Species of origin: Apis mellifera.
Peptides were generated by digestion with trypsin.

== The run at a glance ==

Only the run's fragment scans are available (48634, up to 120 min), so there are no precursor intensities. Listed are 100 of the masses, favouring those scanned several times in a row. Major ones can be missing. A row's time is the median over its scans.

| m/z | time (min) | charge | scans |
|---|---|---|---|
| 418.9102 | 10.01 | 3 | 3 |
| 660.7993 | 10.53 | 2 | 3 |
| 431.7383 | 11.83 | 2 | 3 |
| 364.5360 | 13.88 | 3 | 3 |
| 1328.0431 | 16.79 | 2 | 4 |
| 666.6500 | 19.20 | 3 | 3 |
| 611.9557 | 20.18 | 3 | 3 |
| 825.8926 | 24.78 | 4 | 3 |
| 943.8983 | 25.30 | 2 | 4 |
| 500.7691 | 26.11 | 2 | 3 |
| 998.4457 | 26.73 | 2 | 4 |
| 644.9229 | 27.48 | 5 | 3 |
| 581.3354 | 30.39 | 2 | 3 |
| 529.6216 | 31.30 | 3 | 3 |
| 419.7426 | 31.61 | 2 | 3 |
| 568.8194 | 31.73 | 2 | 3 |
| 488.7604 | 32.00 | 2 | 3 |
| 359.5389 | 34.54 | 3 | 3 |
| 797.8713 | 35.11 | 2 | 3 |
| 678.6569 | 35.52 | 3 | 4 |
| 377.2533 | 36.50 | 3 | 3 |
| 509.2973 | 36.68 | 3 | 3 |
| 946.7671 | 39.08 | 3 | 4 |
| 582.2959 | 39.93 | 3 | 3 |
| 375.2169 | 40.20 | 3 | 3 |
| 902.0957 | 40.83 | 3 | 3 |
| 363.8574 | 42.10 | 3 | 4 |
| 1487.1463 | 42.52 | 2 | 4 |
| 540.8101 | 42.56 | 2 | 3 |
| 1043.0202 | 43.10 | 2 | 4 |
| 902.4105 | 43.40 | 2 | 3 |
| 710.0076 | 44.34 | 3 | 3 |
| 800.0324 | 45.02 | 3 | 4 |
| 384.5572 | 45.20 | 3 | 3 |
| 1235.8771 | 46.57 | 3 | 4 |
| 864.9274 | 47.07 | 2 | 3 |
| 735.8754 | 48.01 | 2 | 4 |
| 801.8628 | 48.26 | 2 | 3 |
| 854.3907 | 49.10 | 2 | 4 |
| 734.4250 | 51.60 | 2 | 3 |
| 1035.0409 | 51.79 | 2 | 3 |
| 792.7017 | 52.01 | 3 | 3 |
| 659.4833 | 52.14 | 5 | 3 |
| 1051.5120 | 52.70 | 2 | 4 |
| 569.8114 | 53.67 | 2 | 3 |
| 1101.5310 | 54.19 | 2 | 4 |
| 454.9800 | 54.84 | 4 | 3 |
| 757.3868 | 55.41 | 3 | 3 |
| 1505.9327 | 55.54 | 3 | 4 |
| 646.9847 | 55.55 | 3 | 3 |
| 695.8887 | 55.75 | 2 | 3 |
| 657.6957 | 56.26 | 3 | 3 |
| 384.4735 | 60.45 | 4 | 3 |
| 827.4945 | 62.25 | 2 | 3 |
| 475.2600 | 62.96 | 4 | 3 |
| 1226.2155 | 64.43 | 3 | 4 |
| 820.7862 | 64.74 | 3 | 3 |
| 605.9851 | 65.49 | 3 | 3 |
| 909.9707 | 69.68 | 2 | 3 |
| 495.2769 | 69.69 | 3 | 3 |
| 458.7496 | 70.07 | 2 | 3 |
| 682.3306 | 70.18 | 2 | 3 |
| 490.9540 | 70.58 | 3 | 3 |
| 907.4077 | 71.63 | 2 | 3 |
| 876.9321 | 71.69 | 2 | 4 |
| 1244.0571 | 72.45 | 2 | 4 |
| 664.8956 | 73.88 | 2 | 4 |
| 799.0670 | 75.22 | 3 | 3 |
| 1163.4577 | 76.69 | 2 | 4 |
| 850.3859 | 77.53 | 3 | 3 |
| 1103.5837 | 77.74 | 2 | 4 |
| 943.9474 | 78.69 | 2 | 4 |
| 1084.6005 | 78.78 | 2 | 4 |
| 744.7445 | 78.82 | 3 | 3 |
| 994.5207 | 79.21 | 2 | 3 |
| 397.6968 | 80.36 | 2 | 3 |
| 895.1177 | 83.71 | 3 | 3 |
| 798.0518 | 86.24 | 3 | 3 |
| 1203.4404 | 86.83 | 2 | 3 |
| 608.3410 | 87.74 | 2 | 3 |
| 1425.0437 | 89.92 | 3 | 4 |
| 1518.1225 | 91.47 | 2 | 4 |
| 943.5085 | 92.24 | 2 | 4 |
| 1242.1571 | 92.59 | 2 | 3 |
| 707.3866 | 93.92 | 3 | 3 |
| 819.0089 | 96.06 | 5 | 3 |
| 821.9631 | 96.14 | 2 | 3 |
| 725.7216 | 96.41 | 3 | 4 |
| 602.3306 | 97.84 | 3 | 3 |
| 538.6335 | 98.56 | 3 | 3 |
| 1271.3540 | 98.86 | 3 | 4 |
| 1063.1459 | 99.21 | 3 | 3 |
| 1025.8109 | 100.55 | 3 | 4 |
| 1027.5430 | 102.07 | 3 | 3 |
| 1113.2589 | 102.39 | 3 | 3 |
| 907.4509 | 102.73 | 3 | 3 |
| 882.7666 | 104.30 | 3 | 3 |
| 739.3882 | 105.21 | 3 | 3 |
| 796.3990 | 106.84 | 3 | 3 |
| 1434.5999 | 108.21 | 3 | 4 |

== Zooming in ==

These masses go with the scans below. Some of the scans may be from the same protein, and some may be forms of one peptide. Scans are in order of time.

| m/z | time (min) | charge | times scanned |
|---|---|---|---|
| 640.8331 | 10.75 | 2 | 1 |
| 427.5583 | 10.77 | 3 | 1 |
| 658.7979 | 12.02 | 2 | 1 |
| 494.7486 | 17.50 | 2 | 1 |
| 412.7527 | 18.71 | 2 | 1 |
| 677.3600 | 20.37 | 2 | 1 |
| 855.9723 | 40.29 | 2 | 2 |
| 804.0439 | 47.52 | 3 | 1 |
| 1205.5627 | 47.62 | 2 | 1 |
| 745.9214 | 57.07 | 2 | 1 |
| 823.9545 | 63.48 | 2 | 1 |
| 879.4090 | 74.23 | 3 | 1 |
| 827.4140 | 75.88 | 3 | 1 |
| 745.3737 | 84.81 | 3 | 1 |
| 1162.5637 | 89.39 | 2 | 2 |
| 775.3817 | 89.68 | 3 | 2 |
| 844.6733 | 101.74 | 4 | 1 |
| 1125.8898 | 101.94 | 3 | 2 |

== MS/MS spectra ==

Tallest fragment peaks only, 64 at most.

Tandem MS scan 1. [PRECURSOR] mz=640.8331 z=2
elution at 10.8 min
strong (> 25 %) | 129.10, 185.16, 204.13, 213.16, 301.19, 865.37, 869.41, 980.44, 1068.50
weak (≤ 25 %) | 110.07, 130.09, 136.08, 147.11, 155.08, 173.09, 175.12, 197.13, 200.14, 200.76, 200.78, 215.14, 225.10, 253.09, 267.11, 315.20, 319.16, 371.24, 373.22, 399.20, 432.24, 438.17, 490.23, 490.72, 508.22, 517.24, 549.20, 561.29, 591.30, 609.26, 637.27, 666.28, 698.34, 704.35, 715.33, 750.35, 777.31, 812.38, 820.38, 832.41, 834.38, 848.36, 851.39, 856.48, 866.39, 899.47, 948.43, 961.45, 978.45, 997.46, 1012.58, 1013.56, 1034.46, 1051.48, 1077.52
Peak labels: 147.11 (y1+ +K) | 204.13 (y2+ +G) | 319.16 (y3+ +D) | 432.24 (y4+ +L) | 561.29 (y5+ +E) | 698.34 (y6+ +H) | 812.38 (y7+ +N) | 869.41 (y8+ +G) | 997.46 (y9+ +Q) | 1068.50 (y10+ +A) | 591.30 (y11++ +L) | 213.16 (b2+ +VL) | 1077.52 (b10+) | 129.10 (y1-H2O+) | 130.09 (y1-NH3+) | 851.39 (y8-H2O+) | 980.44 (y9-NH3+) | 490.23 (y9-H2O++) | 490.72 (y9-NH3++) | 1051.48 (y10-NH3+) | 185.16 (a2+) | 267.11 (int. HE) | 438.17 (int. GNHE) | 110.07 (imm H)
Best candidate: VLAQGNHELDGK [99%]
Source protein: RNA-binding protein Musashi homolog Rbp6 isoform X1 (LOC551123, A0A7M7L507)

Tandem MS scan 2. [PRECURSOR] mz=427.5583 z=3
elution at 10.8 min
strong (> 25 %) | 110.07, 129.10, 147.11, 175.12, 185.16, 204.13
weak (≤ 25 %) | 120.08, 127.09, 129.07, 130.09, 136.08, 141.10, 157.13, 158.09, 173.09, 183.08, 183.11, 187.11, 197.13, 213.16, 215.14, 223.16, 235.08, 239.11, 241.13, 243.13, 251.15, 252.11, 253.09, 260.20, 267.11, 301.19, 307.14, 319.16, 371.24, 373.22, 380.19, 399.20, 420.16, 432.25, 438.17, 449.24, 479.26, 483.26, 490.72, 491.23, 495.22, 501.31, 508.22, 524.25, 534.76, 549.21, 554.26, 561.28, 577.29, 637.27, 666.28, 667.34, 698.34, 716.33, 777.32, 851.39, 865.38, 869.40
The same neutral mass as scan 1, in a different charge state and at about the same time. The peaks in common include that scan's b2+, y1+, y2+, y3+, y4+, y5+, y6+ and y8+.
Peak labels: 147.11 (y1+ +K) | 204.13 (y2+ +G) | 319.16 (y3+ +D) | 432.25 (y4+ +L) | 561.28 (y5+ +E) | 698.34 (y6+ +H) | 869.40 (y8+ +GN) | 534.76 (y10++ +AQ) | 213.16 (b2+ +VL) | 129.10 (y1-H2O+) | 130.09 (y1-NH3+) | 187.11 (y2-NH3+) | 851.39 (y8-H2O+) | 490.72 (y9-NH3++) | 185.16 (a2+) | 380.19 (int. HEL) | 438.17 (int. GNHE) | 495.22 (int. HELD) | 110.07 (imm H)
Best candidate: VLAQGNHELDGK [99%]
Source protein: RNA-binding protein Musashi homolog Rbp6 isoform X1 (LOC551123, A0A7M7L507)

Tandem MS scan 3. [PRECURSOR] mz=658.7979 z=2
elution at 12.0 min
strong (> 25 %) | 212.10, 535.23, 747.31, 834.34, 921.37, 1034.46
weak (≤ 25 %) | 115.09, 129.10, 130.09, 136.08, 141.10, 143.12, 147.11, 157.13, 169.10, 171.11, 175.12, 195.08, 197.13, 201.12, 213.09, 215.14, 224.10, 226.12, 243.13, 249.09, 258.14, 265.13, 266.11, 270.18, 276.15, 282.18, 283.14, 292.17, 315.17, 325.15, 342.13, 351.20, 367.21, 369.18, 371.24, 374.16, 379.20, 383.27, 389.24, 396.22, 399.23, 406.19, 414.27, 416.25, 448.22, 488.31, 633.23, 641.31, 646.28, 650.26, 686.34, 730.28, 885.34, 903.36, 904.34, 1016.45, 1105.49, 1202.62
Peak labels: 175.12 (y1+ +R) | 406.19 (y3+ +C[Carbamidomethyl]A) | 535.23 (y4+ +E) | 650.26 (y5+ +D) | 747.31 (y6+ +P) | 374.16 (y6++) | 834.34 (y7+ +S) | 921.37 (y8+ +S) | 1034.46 (y9+ +L) | 1105.49 (y10+ +A) | 212.10 (b2+ +NP) | 283.14 (b3+ +A) | 396.22 (b4+ +L) | 633.23 (y5-NH3+) | 730.28 (y6-NH3+) | 903.36 (y8-H2O+) | 904.34 (y8-NH3+) | 1016.45 (y9-H2O+) | 195.08 (b2-NH3+) | 265.13 (b3-H2O+) | 266.11 (b3-NH3+) | 379.20 (b4-NH3+) | 141.10 (int. PA-CO) | 169.10 (int. PA) | 201.12 (int. LS) | 213.09 (int. PD) | 282.18 (int. PAL) | 342.13 (int. PDE)
Best candidate: NPALSSPDEC[Carbamidomethyl]AR [99%]
Source protein: L-ascorbate oxidase (LOC410365, A0A7M7GPP7)

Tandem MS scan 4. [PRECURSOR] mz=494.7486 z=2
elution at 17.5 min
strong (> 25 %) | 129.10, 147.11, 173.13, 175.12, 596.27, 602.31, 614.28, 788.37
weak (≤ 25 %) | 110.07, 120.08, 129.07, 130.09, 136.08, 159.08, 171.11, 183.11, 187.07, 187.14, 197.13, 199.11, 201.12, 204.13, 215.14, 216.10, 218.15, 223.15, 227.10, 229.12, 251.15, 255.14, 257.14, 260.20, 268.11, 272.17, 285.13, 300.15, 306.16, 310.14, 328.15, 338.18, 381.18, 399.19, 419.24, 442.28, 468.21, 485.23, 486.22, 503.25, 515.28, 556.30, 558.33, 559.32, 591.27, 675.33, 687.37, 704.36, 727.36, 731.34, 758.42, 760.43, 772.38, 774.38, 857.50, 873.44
Peak labels: 175.12 (y1+ +R) | 272.17 (y2+ +P) | 442.28 (y4+ +GI) | 602.31 (y5+ +C[Carbamidomethyl]) | 731.34 (y6+ +E) | 788.37 (y7+ +G) | 201.12 (b2+ +SL) | 255.14 (y2-NH3+) | 183.11 (b2-H2O+) | 173.13 (a2+) | 300.15 (int. LGE)
Best candidate: SLGEC[Carbamidomethyl]GIPR [99%]
Source protein: L-ascorbate oxidase (LOC410365, A0A7M7GPP7)

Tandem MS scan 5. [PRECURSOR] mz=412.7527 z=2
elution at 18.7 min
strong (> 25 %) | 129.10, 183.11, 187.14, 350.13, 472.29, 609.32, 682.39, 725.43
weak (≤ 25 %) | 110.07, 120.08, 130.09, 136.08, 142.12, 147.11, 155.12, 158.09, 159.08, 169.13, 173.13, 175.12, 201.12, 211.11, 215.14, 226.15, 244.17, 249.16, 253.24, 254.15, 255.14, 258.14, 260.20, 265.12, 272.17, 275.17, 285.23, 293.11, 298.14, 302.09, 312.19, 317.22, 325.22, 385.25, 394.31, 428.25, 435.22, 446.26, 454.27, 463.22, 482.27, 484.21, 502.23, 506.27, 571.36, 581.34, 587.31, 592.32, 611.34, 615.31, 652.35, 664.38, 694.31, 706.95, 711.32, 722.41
Peak labels: 175.12 (y1+ +R) | 272.17 (y2+ +P) | 385.25 (y3+ +L) | 725.43 (y6+ +PKD) | 325.22 (b3+ +VPK) | 158.09 (y1-NH3+) | 255.14 (y2-NH3+) | 482.27 (y4-H2O+) | 169.13 (a2+)
Best candidate: VPKDLPR [70%]; anything else [30%]
Source protein: U3 small nucleolar RNA-associated protein 14 homolog A (LOC413758, A0A7M7MPZ0), if the peptide is right

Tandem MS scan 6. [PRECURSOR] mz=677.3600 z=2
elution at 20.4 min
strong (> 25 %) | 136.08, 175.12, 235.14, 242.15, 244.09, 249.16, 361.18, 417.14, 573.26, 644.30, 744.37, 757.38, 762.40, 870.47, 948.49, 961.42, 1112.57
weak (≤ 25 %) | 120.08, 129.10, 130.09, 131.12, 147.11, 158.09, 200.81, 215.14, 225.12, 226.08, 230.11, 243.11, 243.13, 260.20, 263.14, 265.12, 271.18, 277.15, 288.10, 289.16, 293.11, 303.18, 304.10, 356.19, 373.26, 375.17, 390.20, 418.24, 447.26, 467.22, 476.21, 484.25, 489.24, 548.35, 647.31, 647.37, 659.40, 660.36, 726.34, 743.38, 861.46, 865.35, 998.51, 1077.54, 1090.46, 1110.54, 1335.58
Peak labels: 175.12 (y1+ +R) | 361.18 (y3+ +GE) | 476.21 (y4+ +N[Deamidated]) | 573.26 (y5+ +P) | 644.30 (y6+ +A) | 757.38 (y7+ +I) | 870.47 (y8+ +I) | 998.51 (y9+ +Q) | 1112.57 (y10+ +N) | 242.15 (b2+ +LQ) | 356.19 (b3+ +N) | 484.25 (b4+ +Q) | 158.09 (y1-NH3+) | 225.12 (b2-NH3+) | 467.22 (b4-NH3+)
Best candidate: LQNQIIAPN[Deamidated]GER [99%]
Source protein: Mitochondrial glutamate carrier 2 (LOC414011, A0A7M7L5B0)

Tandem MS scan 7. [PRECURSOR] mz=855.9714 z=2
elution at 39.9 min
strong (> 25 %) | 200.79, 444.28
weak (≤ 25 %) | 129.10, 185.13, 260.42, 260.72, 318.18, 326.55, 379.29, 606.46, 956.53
Peak labels: 318.18 (y3+ +NGK) | 956.53 (y9+) | 185.13 (b2+ +LA) | 129.10 (y1-H2O+)
Best candidate: LAVNTGQAPESVLINGK [60%]; anything else [40%]
Source protein: L-ascorbate oxidase (LOC410365, A0A7M7GPP7), if the peptide is right

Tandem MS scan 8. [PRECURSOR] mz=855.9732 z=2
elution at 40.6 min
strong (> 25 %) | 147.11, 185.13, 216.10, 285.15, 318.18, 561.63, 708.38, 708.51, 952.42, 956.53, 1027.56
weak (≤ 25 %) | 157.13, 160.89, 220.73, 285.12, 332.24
Peak labels: 147.11 (y1+ +K) | 318.18 (y3+ +NG) | 185.13 (b2+ +LA) | 157.13 (a2+) | 216.10 (int. NT) | 285.15 (int. AVN)
Best candidate: LAVNTGQAPESVLINGK [90%]
Source protein: L-ascorbate oxidase (LOC410365, A0A7M7GPP7)

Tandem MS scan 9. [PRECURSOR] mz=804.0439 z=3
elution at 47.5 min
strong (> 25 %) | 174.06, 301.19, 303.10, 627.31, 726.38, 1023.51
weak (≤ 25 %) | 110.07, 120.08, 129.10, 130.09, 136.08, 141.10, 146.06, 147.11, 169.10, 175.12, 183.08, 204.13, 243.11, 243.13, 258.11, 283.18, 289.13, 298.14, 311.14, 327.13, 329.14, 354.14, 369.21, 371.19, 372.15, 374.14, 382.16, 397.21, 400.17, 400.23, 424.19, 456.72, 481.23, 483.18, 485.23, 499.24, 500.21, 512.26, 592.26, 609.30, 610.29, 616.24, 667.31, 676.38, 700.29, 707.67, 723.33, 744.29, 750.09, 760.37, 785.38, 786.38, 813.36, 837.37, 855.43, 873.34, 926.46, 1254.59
Peak labels: 147.11 (y1+ +K) | 204.13 (y2+ +G) | 301.19 (y3+ +P) | 627.31 (y6+ +PND) | 726.38 (y7+ +V) | 926.46 (y9+ +AE) | 1023.51 (y10+ +P) | 512.26 (y10++) | 1254.59 (y13+ +SGS) | 174.06 (b1+ +[Acetyl]-M) | 303.10 (b2+ +E) | 374.14 (b3+ +A) | 616.24 (b5+ +QN) | 744.29 (b6+ +Q) | 873.34 (b7+ +E) | 129.10 (y1-H2O+) | 130.09 (y1-NH3+) | 283.18 (y3-H2O+) | 609.30 (y6-H2O+) | 146.06 (a1+) | 141.10 (int. PA-CO) | 169.10 (int. PA) | 243.11 (int. QN) | 243.13 (int. EI) | 258.11 (int. QE) | 298.14 (int. PAE) | 327.13 (int. PND) | 329.14 (int. EAQ) | 354.14 (int. NQE-H2O) | 371.19 (int. QEI) | 372.15 (int. NQE) | 397.21 (int. PAEV) | 485.23 (int. NQEI) | 500.21 (int. QNQE)
Best candidate: [Acetyl]-MEAQNQEIVASGSPAEVPNDPGK [99%]
Source protein: RNA-binding protein Musashi homolog Rbp6 isoform X1 (LOC551123, A0A7M7L507)

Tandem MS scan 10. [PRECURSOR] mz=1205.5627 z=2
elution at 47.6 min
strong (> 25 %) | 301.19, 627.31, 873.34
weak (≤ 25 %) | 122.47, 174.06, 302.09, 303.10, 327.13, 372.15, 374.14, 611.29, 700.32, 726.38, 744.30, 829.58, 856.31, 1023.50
The same neutral mass as scan 9, at another charge and at about the same time. Recurring here: scan 9's b2+, b3+, b6+, b7+, y3+, y6+, y7+ and y10+.
Peak labels: 301.19 (y3+ +PGK) | 627.31 (y6+ +PND) | 726.38 (y7+ +V) | 1023.50 (y10+ +PAE) | 174.06 (b1+ +[Acetyl]-M) | 303.10 (b2+ +E) | 374.14 (b3+ +A) | 744.30 (b6+ +QNQ) | 873.34 (b7+ +E) | 856.31 (b7-NH3+) | 327.13 (int. PND) | 372.15 (int. NQE)
Best candidate: [Acetyl]-MEAQNQEIVASGSPAEVPNDPGK [90%]
Source protein: RNA-binding protein Musashi homolog Rbp6 isoform X1 (LOC551123, A0A7M7L507)

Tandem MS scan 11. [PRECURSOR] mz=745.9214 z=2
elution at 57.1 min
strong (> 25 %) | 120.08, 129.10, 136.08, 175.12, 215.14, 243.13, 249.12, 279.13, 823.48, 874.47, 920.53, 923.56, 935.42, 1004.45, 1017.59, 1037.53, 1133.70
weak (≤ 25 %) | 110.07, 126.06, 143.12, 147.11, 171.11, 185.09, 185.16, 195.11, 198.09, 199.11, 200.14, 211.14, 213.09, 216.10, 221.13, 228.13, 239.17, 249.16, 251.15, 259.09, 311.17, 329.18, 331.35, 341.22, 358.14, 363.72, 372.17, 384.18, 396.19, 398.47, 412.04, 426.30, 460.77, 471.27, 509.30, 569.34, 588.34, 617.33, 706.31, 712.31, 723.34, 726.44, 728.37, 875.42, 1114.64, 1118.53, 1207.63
Peak labels: 175.12 (y1+ +R) | 588.34 (y6+) | 874.47 (y9+ +QGT) | 1037.53 (y10+ +Y) | 1207.63 (y12+ +GL) | 171.11 (b2+ +GI) | 341.22 (b4+ +LG) | 143.12 (a2+) | 198.09 (int. GTG-H2O) | 216.10 (int. GTG) | 136.08 (imm Y)
Best candidate: GILGLYQGTGATALR [90%]
Source protein: Mitochondrial glutamate carrier 2 (LOC414011, A0A7M7L5B0)

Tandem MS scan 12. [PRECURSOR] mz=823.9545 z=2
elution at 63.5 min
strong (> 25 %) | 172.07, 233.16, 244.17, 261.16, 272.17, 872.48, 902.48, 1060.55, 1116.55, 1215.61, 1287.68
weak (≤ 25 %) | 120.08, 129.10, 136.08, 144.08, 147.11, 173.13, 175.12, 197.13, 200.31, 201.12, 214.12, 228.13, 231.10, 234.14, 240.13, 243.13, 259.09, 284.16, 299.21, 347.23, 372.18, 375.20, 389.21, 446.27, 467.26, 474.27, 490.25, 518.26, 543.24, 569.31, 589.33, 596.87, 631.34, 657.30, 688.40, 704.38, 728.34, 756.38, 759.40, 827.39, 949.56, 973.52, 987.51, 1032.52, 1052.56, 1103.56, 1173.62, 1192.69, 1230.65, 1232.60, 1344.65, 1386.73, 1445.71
Peak labels: 147.11 (y1+ +K) | 490.25 (y4+ +EDV) | 704.38 (y6+ +TL) | 902.48 (y8+ +PT) | 973.52 (y9+ +A) | 1060.55 (y10+ +S) | 1173.62 (y11+ +L) | 1230.65 (y12+ +G) | 1287.68 (y13+ +G) | 261.16 (b2+ +IF) | 474.27 (b5+ +VGG) | 129.10 (y1-H2O+) | 233.16 (a2+) | 214.12 (int. VGG) | 228.13 (int. GGL) | 657.30 (int. PTTLED) | 120.08 (imm F)
Best candidate: IFVGGLSAPTTLEDVK [99%]
Source protein: RNA-binding protein Musashi homolog Rbp6 isoform X1 (LOC551123, A0A7M7L507)
Another precursor seems to contribute: LSTEVEDLQIEVDR, 2+, precursor 823.42. Ions: 175.12 (y1+) | 201.12 (b2+) | 389.21 (y3+) | 518.26 (y4+) | 631.34 (y5+) | 759.40 (y6+) | 872.48 (y7+) | 987.51 (y8+) | 1116.55 (y9+) | 1215.61 (y10+) | 1445.71 (y12+)

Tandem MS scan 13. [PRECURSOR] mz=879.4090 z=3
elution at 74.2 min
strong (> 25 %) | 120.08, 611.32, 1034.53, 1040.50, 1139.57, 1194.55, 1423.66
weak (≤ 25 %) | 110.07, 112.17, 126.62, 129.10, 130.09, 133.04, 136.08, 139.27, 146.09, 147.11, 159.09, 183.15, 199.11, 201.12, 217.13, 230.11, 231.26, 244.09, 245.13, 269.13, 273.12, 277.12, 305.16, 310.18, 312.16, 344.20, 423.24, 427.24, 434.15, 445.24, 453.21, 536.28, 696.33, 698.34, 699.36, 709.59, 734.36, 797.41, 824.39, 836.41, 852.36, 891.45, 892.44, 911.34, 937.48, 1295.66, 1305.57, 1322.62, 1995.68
Peak labels: 423.24 (y3+ +TFR) | 696.33 (y6+ +EGS) | 824.39 (y7+ +Q) | 937.48 (y8+ +I) | 1034.53 (y9+ +P) | 1194.55 (y10+ +C[Carbamidomethyl]) | 1322.62 (y11+ +Q) | 1423.66 (y12+ +T) | 273.12 (b3+ +GSQ) | 305.16 (y2-NH3+) | 852.36 (b8-H2O+) | 245.13 (a3+) | 201.12 (int. VT) | 230.11 (int. TQ) | 344.20 (int. VPF) | 120.08 (imm F) | 133.04 (imm C(cam)) | 136.08 (imm Y)
Best candidate: GSQYYDGVPFVTQC[Carbamidomethyl]PIQEGSTFR [90%]
Source protein: L-ascorbate oxidase (LOC410365, A0A7M7GPP7)

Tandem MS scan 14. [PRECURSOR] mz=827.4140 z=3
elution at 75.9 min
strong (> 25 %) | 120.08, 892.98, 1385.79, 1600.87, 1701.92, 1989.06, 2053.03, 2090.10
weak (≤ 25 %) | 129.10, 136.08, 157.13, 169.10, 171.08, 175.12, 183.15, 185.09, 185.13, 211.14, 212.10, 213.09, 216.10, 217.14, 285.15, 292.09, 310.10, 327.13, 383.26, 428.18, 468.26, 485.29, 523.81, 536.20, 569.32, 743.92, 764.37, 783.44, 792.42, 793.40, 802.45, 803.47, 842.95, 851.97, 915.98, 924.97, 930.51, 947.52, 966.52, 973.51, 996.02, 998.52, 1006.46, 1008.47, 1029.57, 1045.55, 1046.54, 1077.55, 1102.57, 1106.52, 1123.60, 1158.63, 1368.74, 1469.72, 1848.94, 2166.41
Peak labels: 175.12 (y1+ +R) | 485.29 (y4+ +PGR) | 523.81 (y9++) | 1385.79 (y12+ +PLE) | 743.92 (y13++ +T) | 1600.87 (y14+ +N) | 1701.92 (y15+ +T) | 1848.94 (y16+ +M[Oxidation]) | 924.97 (y16++) | 998.52 (y17++ +F) | 1077.55 (y19++ +TG) | 213.09 (b2+ +DP) | 327.13 (b3+ +N) | 428.18 (b4+ +T) | 468.26 (y4-NH3+) | 569.32 (y5-NH3+) | 783.44 (y7-NH3+) | 930.51 (y8-NH3+) | 1029.57 (y9-NH3+) | 1158.63 (y10-NH3+) | 792.42 (y14-NH3++) | 842.95 (y15-NH3++) | 892.98 (y16-CH4SO++) | 915.98 (y16-H2O++) | 966.52 (y17-CH4SO++) | 1989.06 (y18-CH4SO+) | 2090.10 (y19-CH4SO+) | 1045.55 (y19-CH4SO++) | 310.10 (b3-NH3+) | 185.09 (a2+) | 183.15 (int. PL-CO) | 211.14 (int. PL) | 212.10 (int. PN) | 216.10 (int. NT) | 120.08 (imm F)
Best candidate: DPNTGFM[Oxidation]TNTPLEVFTITPGRR [99%]
Source protein: L-ascorbate oxidase (LOC410365, A0A7M7GPP7)

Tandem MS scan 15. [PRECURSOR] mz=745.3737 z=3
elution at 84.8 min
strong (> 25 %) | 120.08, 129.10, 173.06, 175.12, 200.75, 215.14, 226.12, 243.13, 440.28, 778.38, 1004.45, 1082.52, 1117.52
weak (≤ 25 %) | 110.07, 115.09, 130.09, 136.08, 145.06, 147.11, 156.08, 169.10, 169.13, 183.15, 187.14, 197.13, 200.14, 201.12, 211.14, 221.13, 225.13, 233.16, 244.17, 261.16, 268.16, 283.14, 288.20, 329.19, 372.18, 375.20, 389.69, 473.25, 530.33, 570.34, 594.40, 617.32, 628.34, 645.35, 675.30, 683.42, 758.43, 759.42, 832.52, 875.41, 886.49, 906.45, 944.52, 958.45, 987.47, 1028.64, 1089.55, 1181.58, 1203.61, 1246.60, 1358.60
Peak labels: 175.12 (y1+ +R) | 778.38 (y6+) | 389.69 (y6++) | 906.45 (y7+ +Q) | 987.47 (y15++) | 261.16 (b2+ +FL) | 1082.52 (b8+) | 1181.58 (b9+ +V) | 233.16 (a2+) | 375.20 (int. VFQ) | 120.08 (imm F) | 136.08 (imm Y)
Best candidate: FLFYRPEEVFQPQTYNR [90%]
Source protein: L-ascorbate oxidase (LOC410365, A0A7M7GPP7)

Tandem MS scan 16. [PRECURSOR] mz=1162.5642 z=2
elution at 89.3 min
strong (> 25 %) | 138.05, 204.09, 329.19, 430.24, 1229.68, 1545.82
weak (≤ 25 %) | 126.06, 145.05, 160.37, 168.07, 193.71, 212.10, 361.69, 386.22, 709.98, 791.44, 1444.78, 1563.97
Relative to scan 14, the neutral mass is about 156.11 Da lighter. Moved by the same mass: that scan's y4+ to 329.19 (y3+ here), y12+ to 1229.68 (y11+ here), y14+ to 1444.78 (y13+ here), y15+ to 1545.82 (y14+ here).
Peak labels: 329.19 (y3+ +PGR) | 430.24 (y4+ +T) | 791.44 (y7+ +FTI) | 1229.68 (y11+) | 1444.78 (y13+ +NT) | 1545.82 (y14+ +T) | 212.10 (int. PN)
Best candidate: DPNTGFM[Oxidation]TNTPLEVFTITPGR [90%]
Source protein: L-ascorbate oxidase (LOC410365, A0A7M7GPP7)

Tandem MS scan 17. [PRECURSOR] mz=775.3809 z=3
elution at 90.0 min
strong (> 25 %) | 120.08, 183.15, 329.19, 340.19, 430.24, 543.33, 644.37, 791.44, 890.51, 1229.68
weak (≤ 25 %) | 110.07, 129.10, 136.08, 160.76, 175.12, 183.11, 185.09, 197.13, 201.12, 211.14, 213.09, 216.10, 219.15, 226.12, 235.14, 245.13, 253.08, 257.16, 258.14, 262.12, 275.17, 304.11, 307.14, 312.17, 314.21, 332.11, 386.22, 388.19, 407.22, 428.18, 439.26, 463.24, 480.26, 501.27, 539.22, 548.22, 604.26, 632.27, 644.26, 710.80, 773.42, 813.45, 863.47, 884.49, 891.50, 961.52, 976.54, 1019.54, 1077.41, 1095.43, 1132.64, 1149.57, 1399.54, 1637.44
The same neutral mass as scan 16, at another charge. The peaks in common include scan 16's y3+, y4+ and y7+.
Peak labels: 175.12 (y1+ +R) | 329.19 (y3+ +PG) | 430.24 (y4+ +T) | 543.33 (y5+ +I) | 644.37 (y6+ +T) | 791.44 (y7+ +F) | 890.51 (y8+ +V) | 1019.54 (y9+ +E) | 1132.64 (y10+ +L) | 773.42 (y14++) | 213.09 (b2+ +DP) | 428.18 (b4+ +NT) | 632.27 (b6+ +GF) | 1095.43 (b10+) | 312.17 (y3-NH3+) | 501.27 (y9-H2O++) | 185.09 (a2+) | 183.15 (int. PL-CO) | 211.14 (int. PL) | 216.10 (int. NT) | 340.19 (int. PLE) | 439.26 (int. PLEV) | 120.08 (imm F)
Best candidate: DPNTGFM[Oxidation]TNTPLEVFTITPGR [99%]
Source protein: L-ascorbate oxidase (LOC410365, A0A7M7GPP7)

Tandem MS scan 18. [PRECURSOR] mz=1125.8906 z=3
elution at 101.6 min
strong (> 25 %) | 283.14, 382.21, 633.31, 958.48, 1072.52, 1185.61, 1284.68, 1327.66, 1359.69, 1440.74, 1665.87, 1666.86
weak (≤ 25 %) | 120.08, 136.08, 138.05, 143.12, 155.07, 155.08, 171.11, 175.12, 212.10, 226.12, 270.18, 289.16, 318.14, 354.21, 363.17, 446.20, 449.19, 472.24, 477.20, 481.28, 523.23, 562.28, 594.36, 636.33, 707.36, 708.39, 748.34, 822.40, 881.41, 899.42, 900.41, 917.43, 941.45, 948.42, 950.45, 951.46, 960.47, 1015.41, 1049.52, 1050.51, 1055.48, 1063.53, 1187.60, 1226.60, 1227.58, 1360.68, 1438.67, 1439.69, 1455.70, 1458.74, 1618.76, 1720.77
Peak labels: 175.12 (y1+ +R) | 289.16 (y2+ +N) | 449.19 (y3+ +C[Carbamidomethyl]) | 562.28 (y4+ +I) | 633.31 (y5+ +A) | 748.34 (y6+ +D) | 958.48 (y8+ +PL) | 1072.52 (y9+ +N) | 1185.61 (y10+ +L) | 1284.68 (y11+ +V) | 1440.74 (y13+ +GV) | 1665.87 (y15+ +PQ) | 155.08 (b2+ +GP) | 318.14 (b3+ +Y) | 446.20 (b4+ +Q) | 917.43 (b9+) | 941.45 (y8-NH3+) | 1055.48 (y9-NH3+) | 899.42 (b9-H2O+) | 900.41 (b9-NH3+) | 143.12 (int. GL-CO) | 171.11 (int. GL) | 212.10 (int. NP) | 226.12 (int. QP) | 283.14 (int. PQG) | 382.21 (int. PQGV) | 472.24 (int. PTTTA) | 477.20 (int. PTYD) | 481.28 (int. PQGVV) | 594.36 (int. PQGVVL) | 120.08 (imm F) | 136.08 (imm Y)
Best candidate: GPYQPTTTAPTYDFGLPQGVVLNPLDAIC[Carbamidomethyl]NR [99%]
Source protein: L-ascorbate oxidase (LOC410365, A0A7M7GPP7)

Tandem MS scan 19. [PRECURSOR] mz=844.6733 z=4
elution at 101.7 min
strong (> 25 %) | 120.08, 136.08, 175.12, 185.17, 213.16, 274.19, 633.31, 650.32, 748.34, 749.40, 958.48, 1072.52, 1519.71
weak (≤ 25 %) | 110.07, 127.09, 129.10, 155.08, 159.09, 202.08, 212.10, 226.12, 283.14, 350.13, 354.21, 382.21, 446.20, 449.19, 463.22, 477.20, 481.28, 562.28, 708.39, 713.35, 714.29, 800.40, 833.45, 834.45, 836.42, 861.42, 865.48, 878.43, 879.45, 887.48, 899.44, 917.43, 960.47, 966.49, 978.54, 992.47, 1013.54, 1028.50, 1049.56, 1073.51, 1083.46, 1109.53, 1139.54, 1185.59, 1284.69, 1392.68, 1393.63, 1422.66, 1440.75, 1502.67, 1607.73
Same neutral mass as scan 18, in a different charge state and at about the same time. Recurring here: scan 18's y4+, y5+, y6+, y8+, y9+, y10+, y11+ and y13+.
Peak labels: 175.12 (y1+ +R) | 449.19 (y3+ +C[Carbamidomethyl]N) | 562.28 (y4+ +I) | 633.31 (y5+ +A) | 748.34 (y6+ +D) | 861.42 (y7+ +L) | 958.48 (y8+ +P) | 1072.52 (y9+ +N) | 1185.59 (y10+ +L) | 1284.69 (y11+ +V) | 1440.75 (y13+ +GV) | 833.45 (y15++ +PQ) | 1049.56 (y19++) | 155.08 (b2+ +GP) | 446.20 (b4+ +YQ) | 917.43 (b9+) | 1393.63 (b13+) | 899.44 (b9-H2O+) | 127.09 (a2+) | 283.14 (int. PQG) | 382.21 (int. PQGV) | 477.20 (int. PTYD) | 481.28 (int. PQGVV) | 120.08 (imm F) | 136.08 (imm Y)
Best candidate: GPYQPTTTAPTYDFGLPQGVVLNPLDAIC[Carbamidomethyl]NR [99%]
Source protein: L-ascorbate oxidase (LOC410365, A0A7M7GPP7)

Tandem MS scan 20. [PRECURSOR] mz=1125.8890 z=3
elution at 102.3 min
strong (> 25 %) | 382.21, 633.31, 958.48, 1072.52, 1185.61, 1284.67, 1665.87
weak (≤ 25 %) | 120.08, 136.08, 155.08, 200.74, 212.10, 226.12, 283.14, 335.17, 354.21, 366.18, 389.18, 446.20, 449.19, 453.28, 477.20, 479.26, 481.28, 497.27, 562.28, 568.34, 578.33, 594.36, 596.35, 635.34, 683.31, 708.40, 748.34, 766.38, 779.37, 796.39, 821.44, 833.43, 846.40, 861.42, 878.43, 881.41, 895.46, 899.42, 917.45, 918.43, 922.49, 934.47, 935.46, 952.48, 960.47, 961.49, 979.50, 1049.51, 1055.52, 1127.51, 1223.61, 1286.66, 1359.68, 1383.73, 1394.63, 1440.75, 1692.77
The same precursor as scan 18. The peaks in common include that scan's y5+, y6+, y8+, y9+, y10+, y11+, y13+ and y15+.
Peak labels: 449.19 (y3+ +C[Carbamidomethyl]NR) | 562.28 (y4+ +I) | 633.31 (y5+ +A) | 748.34 (y6+ +D) | 861.42 (y7+ +L) | 958.48 (y8+ +P) | 1072.52 (y9+ +N) | 1185.61 (y10+ +L) | 1284.67 (y11+ +V) | 1383.73 (y12+ +V) | 1440.75 (y13+ +G) | 1665.87 (y15+ +PQ) | 833.43 (y15++) | 155.08 (b2+ +GP) | 446.20 (b4+ +YQ) | 846.40 (b8+) | 917.45 (b9+ +A) | 899.42 (b9-H2O+) | 1692.77 (b16-H2O+) | 212.10 (int. NP) | 226.12 (int. QP) | 283.14 (int. PQG) | 382.21 (int. PQGV) | 389.18 (int. PYQ) | 477.20 (int. PTYD) | 481.28 (int. PQGVV) | 594.36 (int. PQGVVL) | 120.08 (imm F) | 136.08 (imm Y)
Best candidate: GPYQPTTTAPTYDFGLPQGVVLNPLDAIC[Carbamidomethyl]NR [90%]
Source protein: L-ascorbate oxidase (LOC410365, A0A7M7GPP7)

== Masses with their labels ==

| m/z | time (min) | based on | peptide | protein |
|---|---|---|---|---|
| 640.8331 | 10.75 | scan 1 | VLAQGNHELDGK | RNA-binding protein Musashi homolog Rbp6 isoform X1 (A0A7M7L507) |
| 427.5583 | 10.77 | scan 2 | VLAQGNHELDGK | RNA-binding protein Musashi homolog Rbp6 isoform X1 (A0A7M7L507) |
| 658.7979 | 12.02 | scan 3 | NPALSSPDEC[Carbamidomethyl]AR | L-ascorbate oxidase (A0A7M7GPP7) |
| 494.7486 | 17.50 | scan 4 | SLGEC[Carbamidomethyl]GIPR | L-ascorbate oxidase (A0A7M7GPP7) |
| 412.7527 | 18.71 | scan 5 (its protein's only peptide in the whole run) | VPKDLPR (uncertain) | U3 small nucleolar RNA-associated protein 14 homolog A (A0A7M7MPZ0), if the peptide is right (rests on one peptide) |
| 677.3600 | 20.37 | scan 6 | LQNQIIAPN[Deamidated]GER | Mitochondrial glutamate carrier 2 (A0A7M7L5B0) |
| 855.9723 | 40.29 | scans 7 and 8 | LAVNTGQAPESVLINGK | L-ascorbate oxidase (A0A7M7GPP7) |
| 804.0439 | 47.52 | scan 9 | [Acetyl]-MEAQNQEIVASGSPAEVPNDPGK | RNA-binding protein Musashi homolog Rbp6 isoform X1 (A0A7M7L507) |
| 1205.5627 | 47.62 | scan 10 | [Acetyl]-MEAQNQEIVASGSPAEVPNDPGK | RNA-binding protein Musashi homolog Rbp6 isoform X1 (A0A7M7L507) |
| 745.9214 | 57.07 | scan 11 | GILGLYQGTGATALR | Mitochondrial glutamate carrier 2 (A0A7M7L5B0) |
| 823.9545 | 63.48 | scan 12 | IFVGGLSAPTTLEDVK | RNA-binding protein Musashi homolog Rbp6 isoform X1 (A0A7M7L507) |
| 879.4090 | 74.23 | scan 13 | GSQYYDGVPFVTQC[Carbamidomethyl]PIQEGSTFR | L-ascorbate oxidase (A0A7M7GPP7) |
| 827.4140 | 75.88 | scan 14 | DPNTGFM[Oxidation]TNTPLEVFTITPGRR | L-ascorbate oxidase (A0A7M7GPP7) |
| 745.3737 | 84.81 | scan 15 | FLFYRPEEVFQPQTYNR | L-ascorbate oxidase (A0A7M7GPP7) |
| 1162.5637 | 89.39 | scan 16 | DPNTGFM[Oxidation]TNTPLEVFTITPGR | L-ascorbate oxidase (A0A7M7GPP7) |
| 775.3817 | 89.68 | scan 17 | DPNTGFM[Oxidation]TNTPLEVFTITPGR | L-ascorbate oxidase (A0A7M7GPP7) |
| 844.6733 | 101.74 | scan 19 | GPYQPTTTAPTYDFGLPQGVVLNPLDAIC[Carbamidomethyl]NR | L-ascorbate oxidase (A0A7M7GPP7) |
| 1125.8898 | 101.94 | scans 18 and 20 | GPYQPTTTAPTYDFGLPQGVVLNPLDAIC[Carbamidomethyl]NR | L-ascorbate oxidase (A0A7M7GPP7) |

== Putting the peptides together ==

- Scans 1, 2, 9, 10 and 12: 3 peptides of RNA-binding protein Musashi homolog Rbp6 isoform X1 (LOC551123, A0A7M7L507). These scans cover residues 1-23, 79-90 and 132-147 of its 462 residues.
- Scans 3, 4, 8, 13, 14, 15, 16, 17, 18, 19 and 20: 8 peptides of L-ascorbate oxidase (LOC410365, A0A7M7GPP7). These scans cover residues 125-136, 234-256, 327-343, 348-369, 438-446, 458-488 and 524-540 of its 747 residues. Scan 7 may belong here too.
- Scans 6 and 11: 2 peptides of Mitochondrial glutamate carrier 2 (LOC414011, A0A7M7L5B0). These scans cover residues 43-54 and 176-190 of its 312 residues.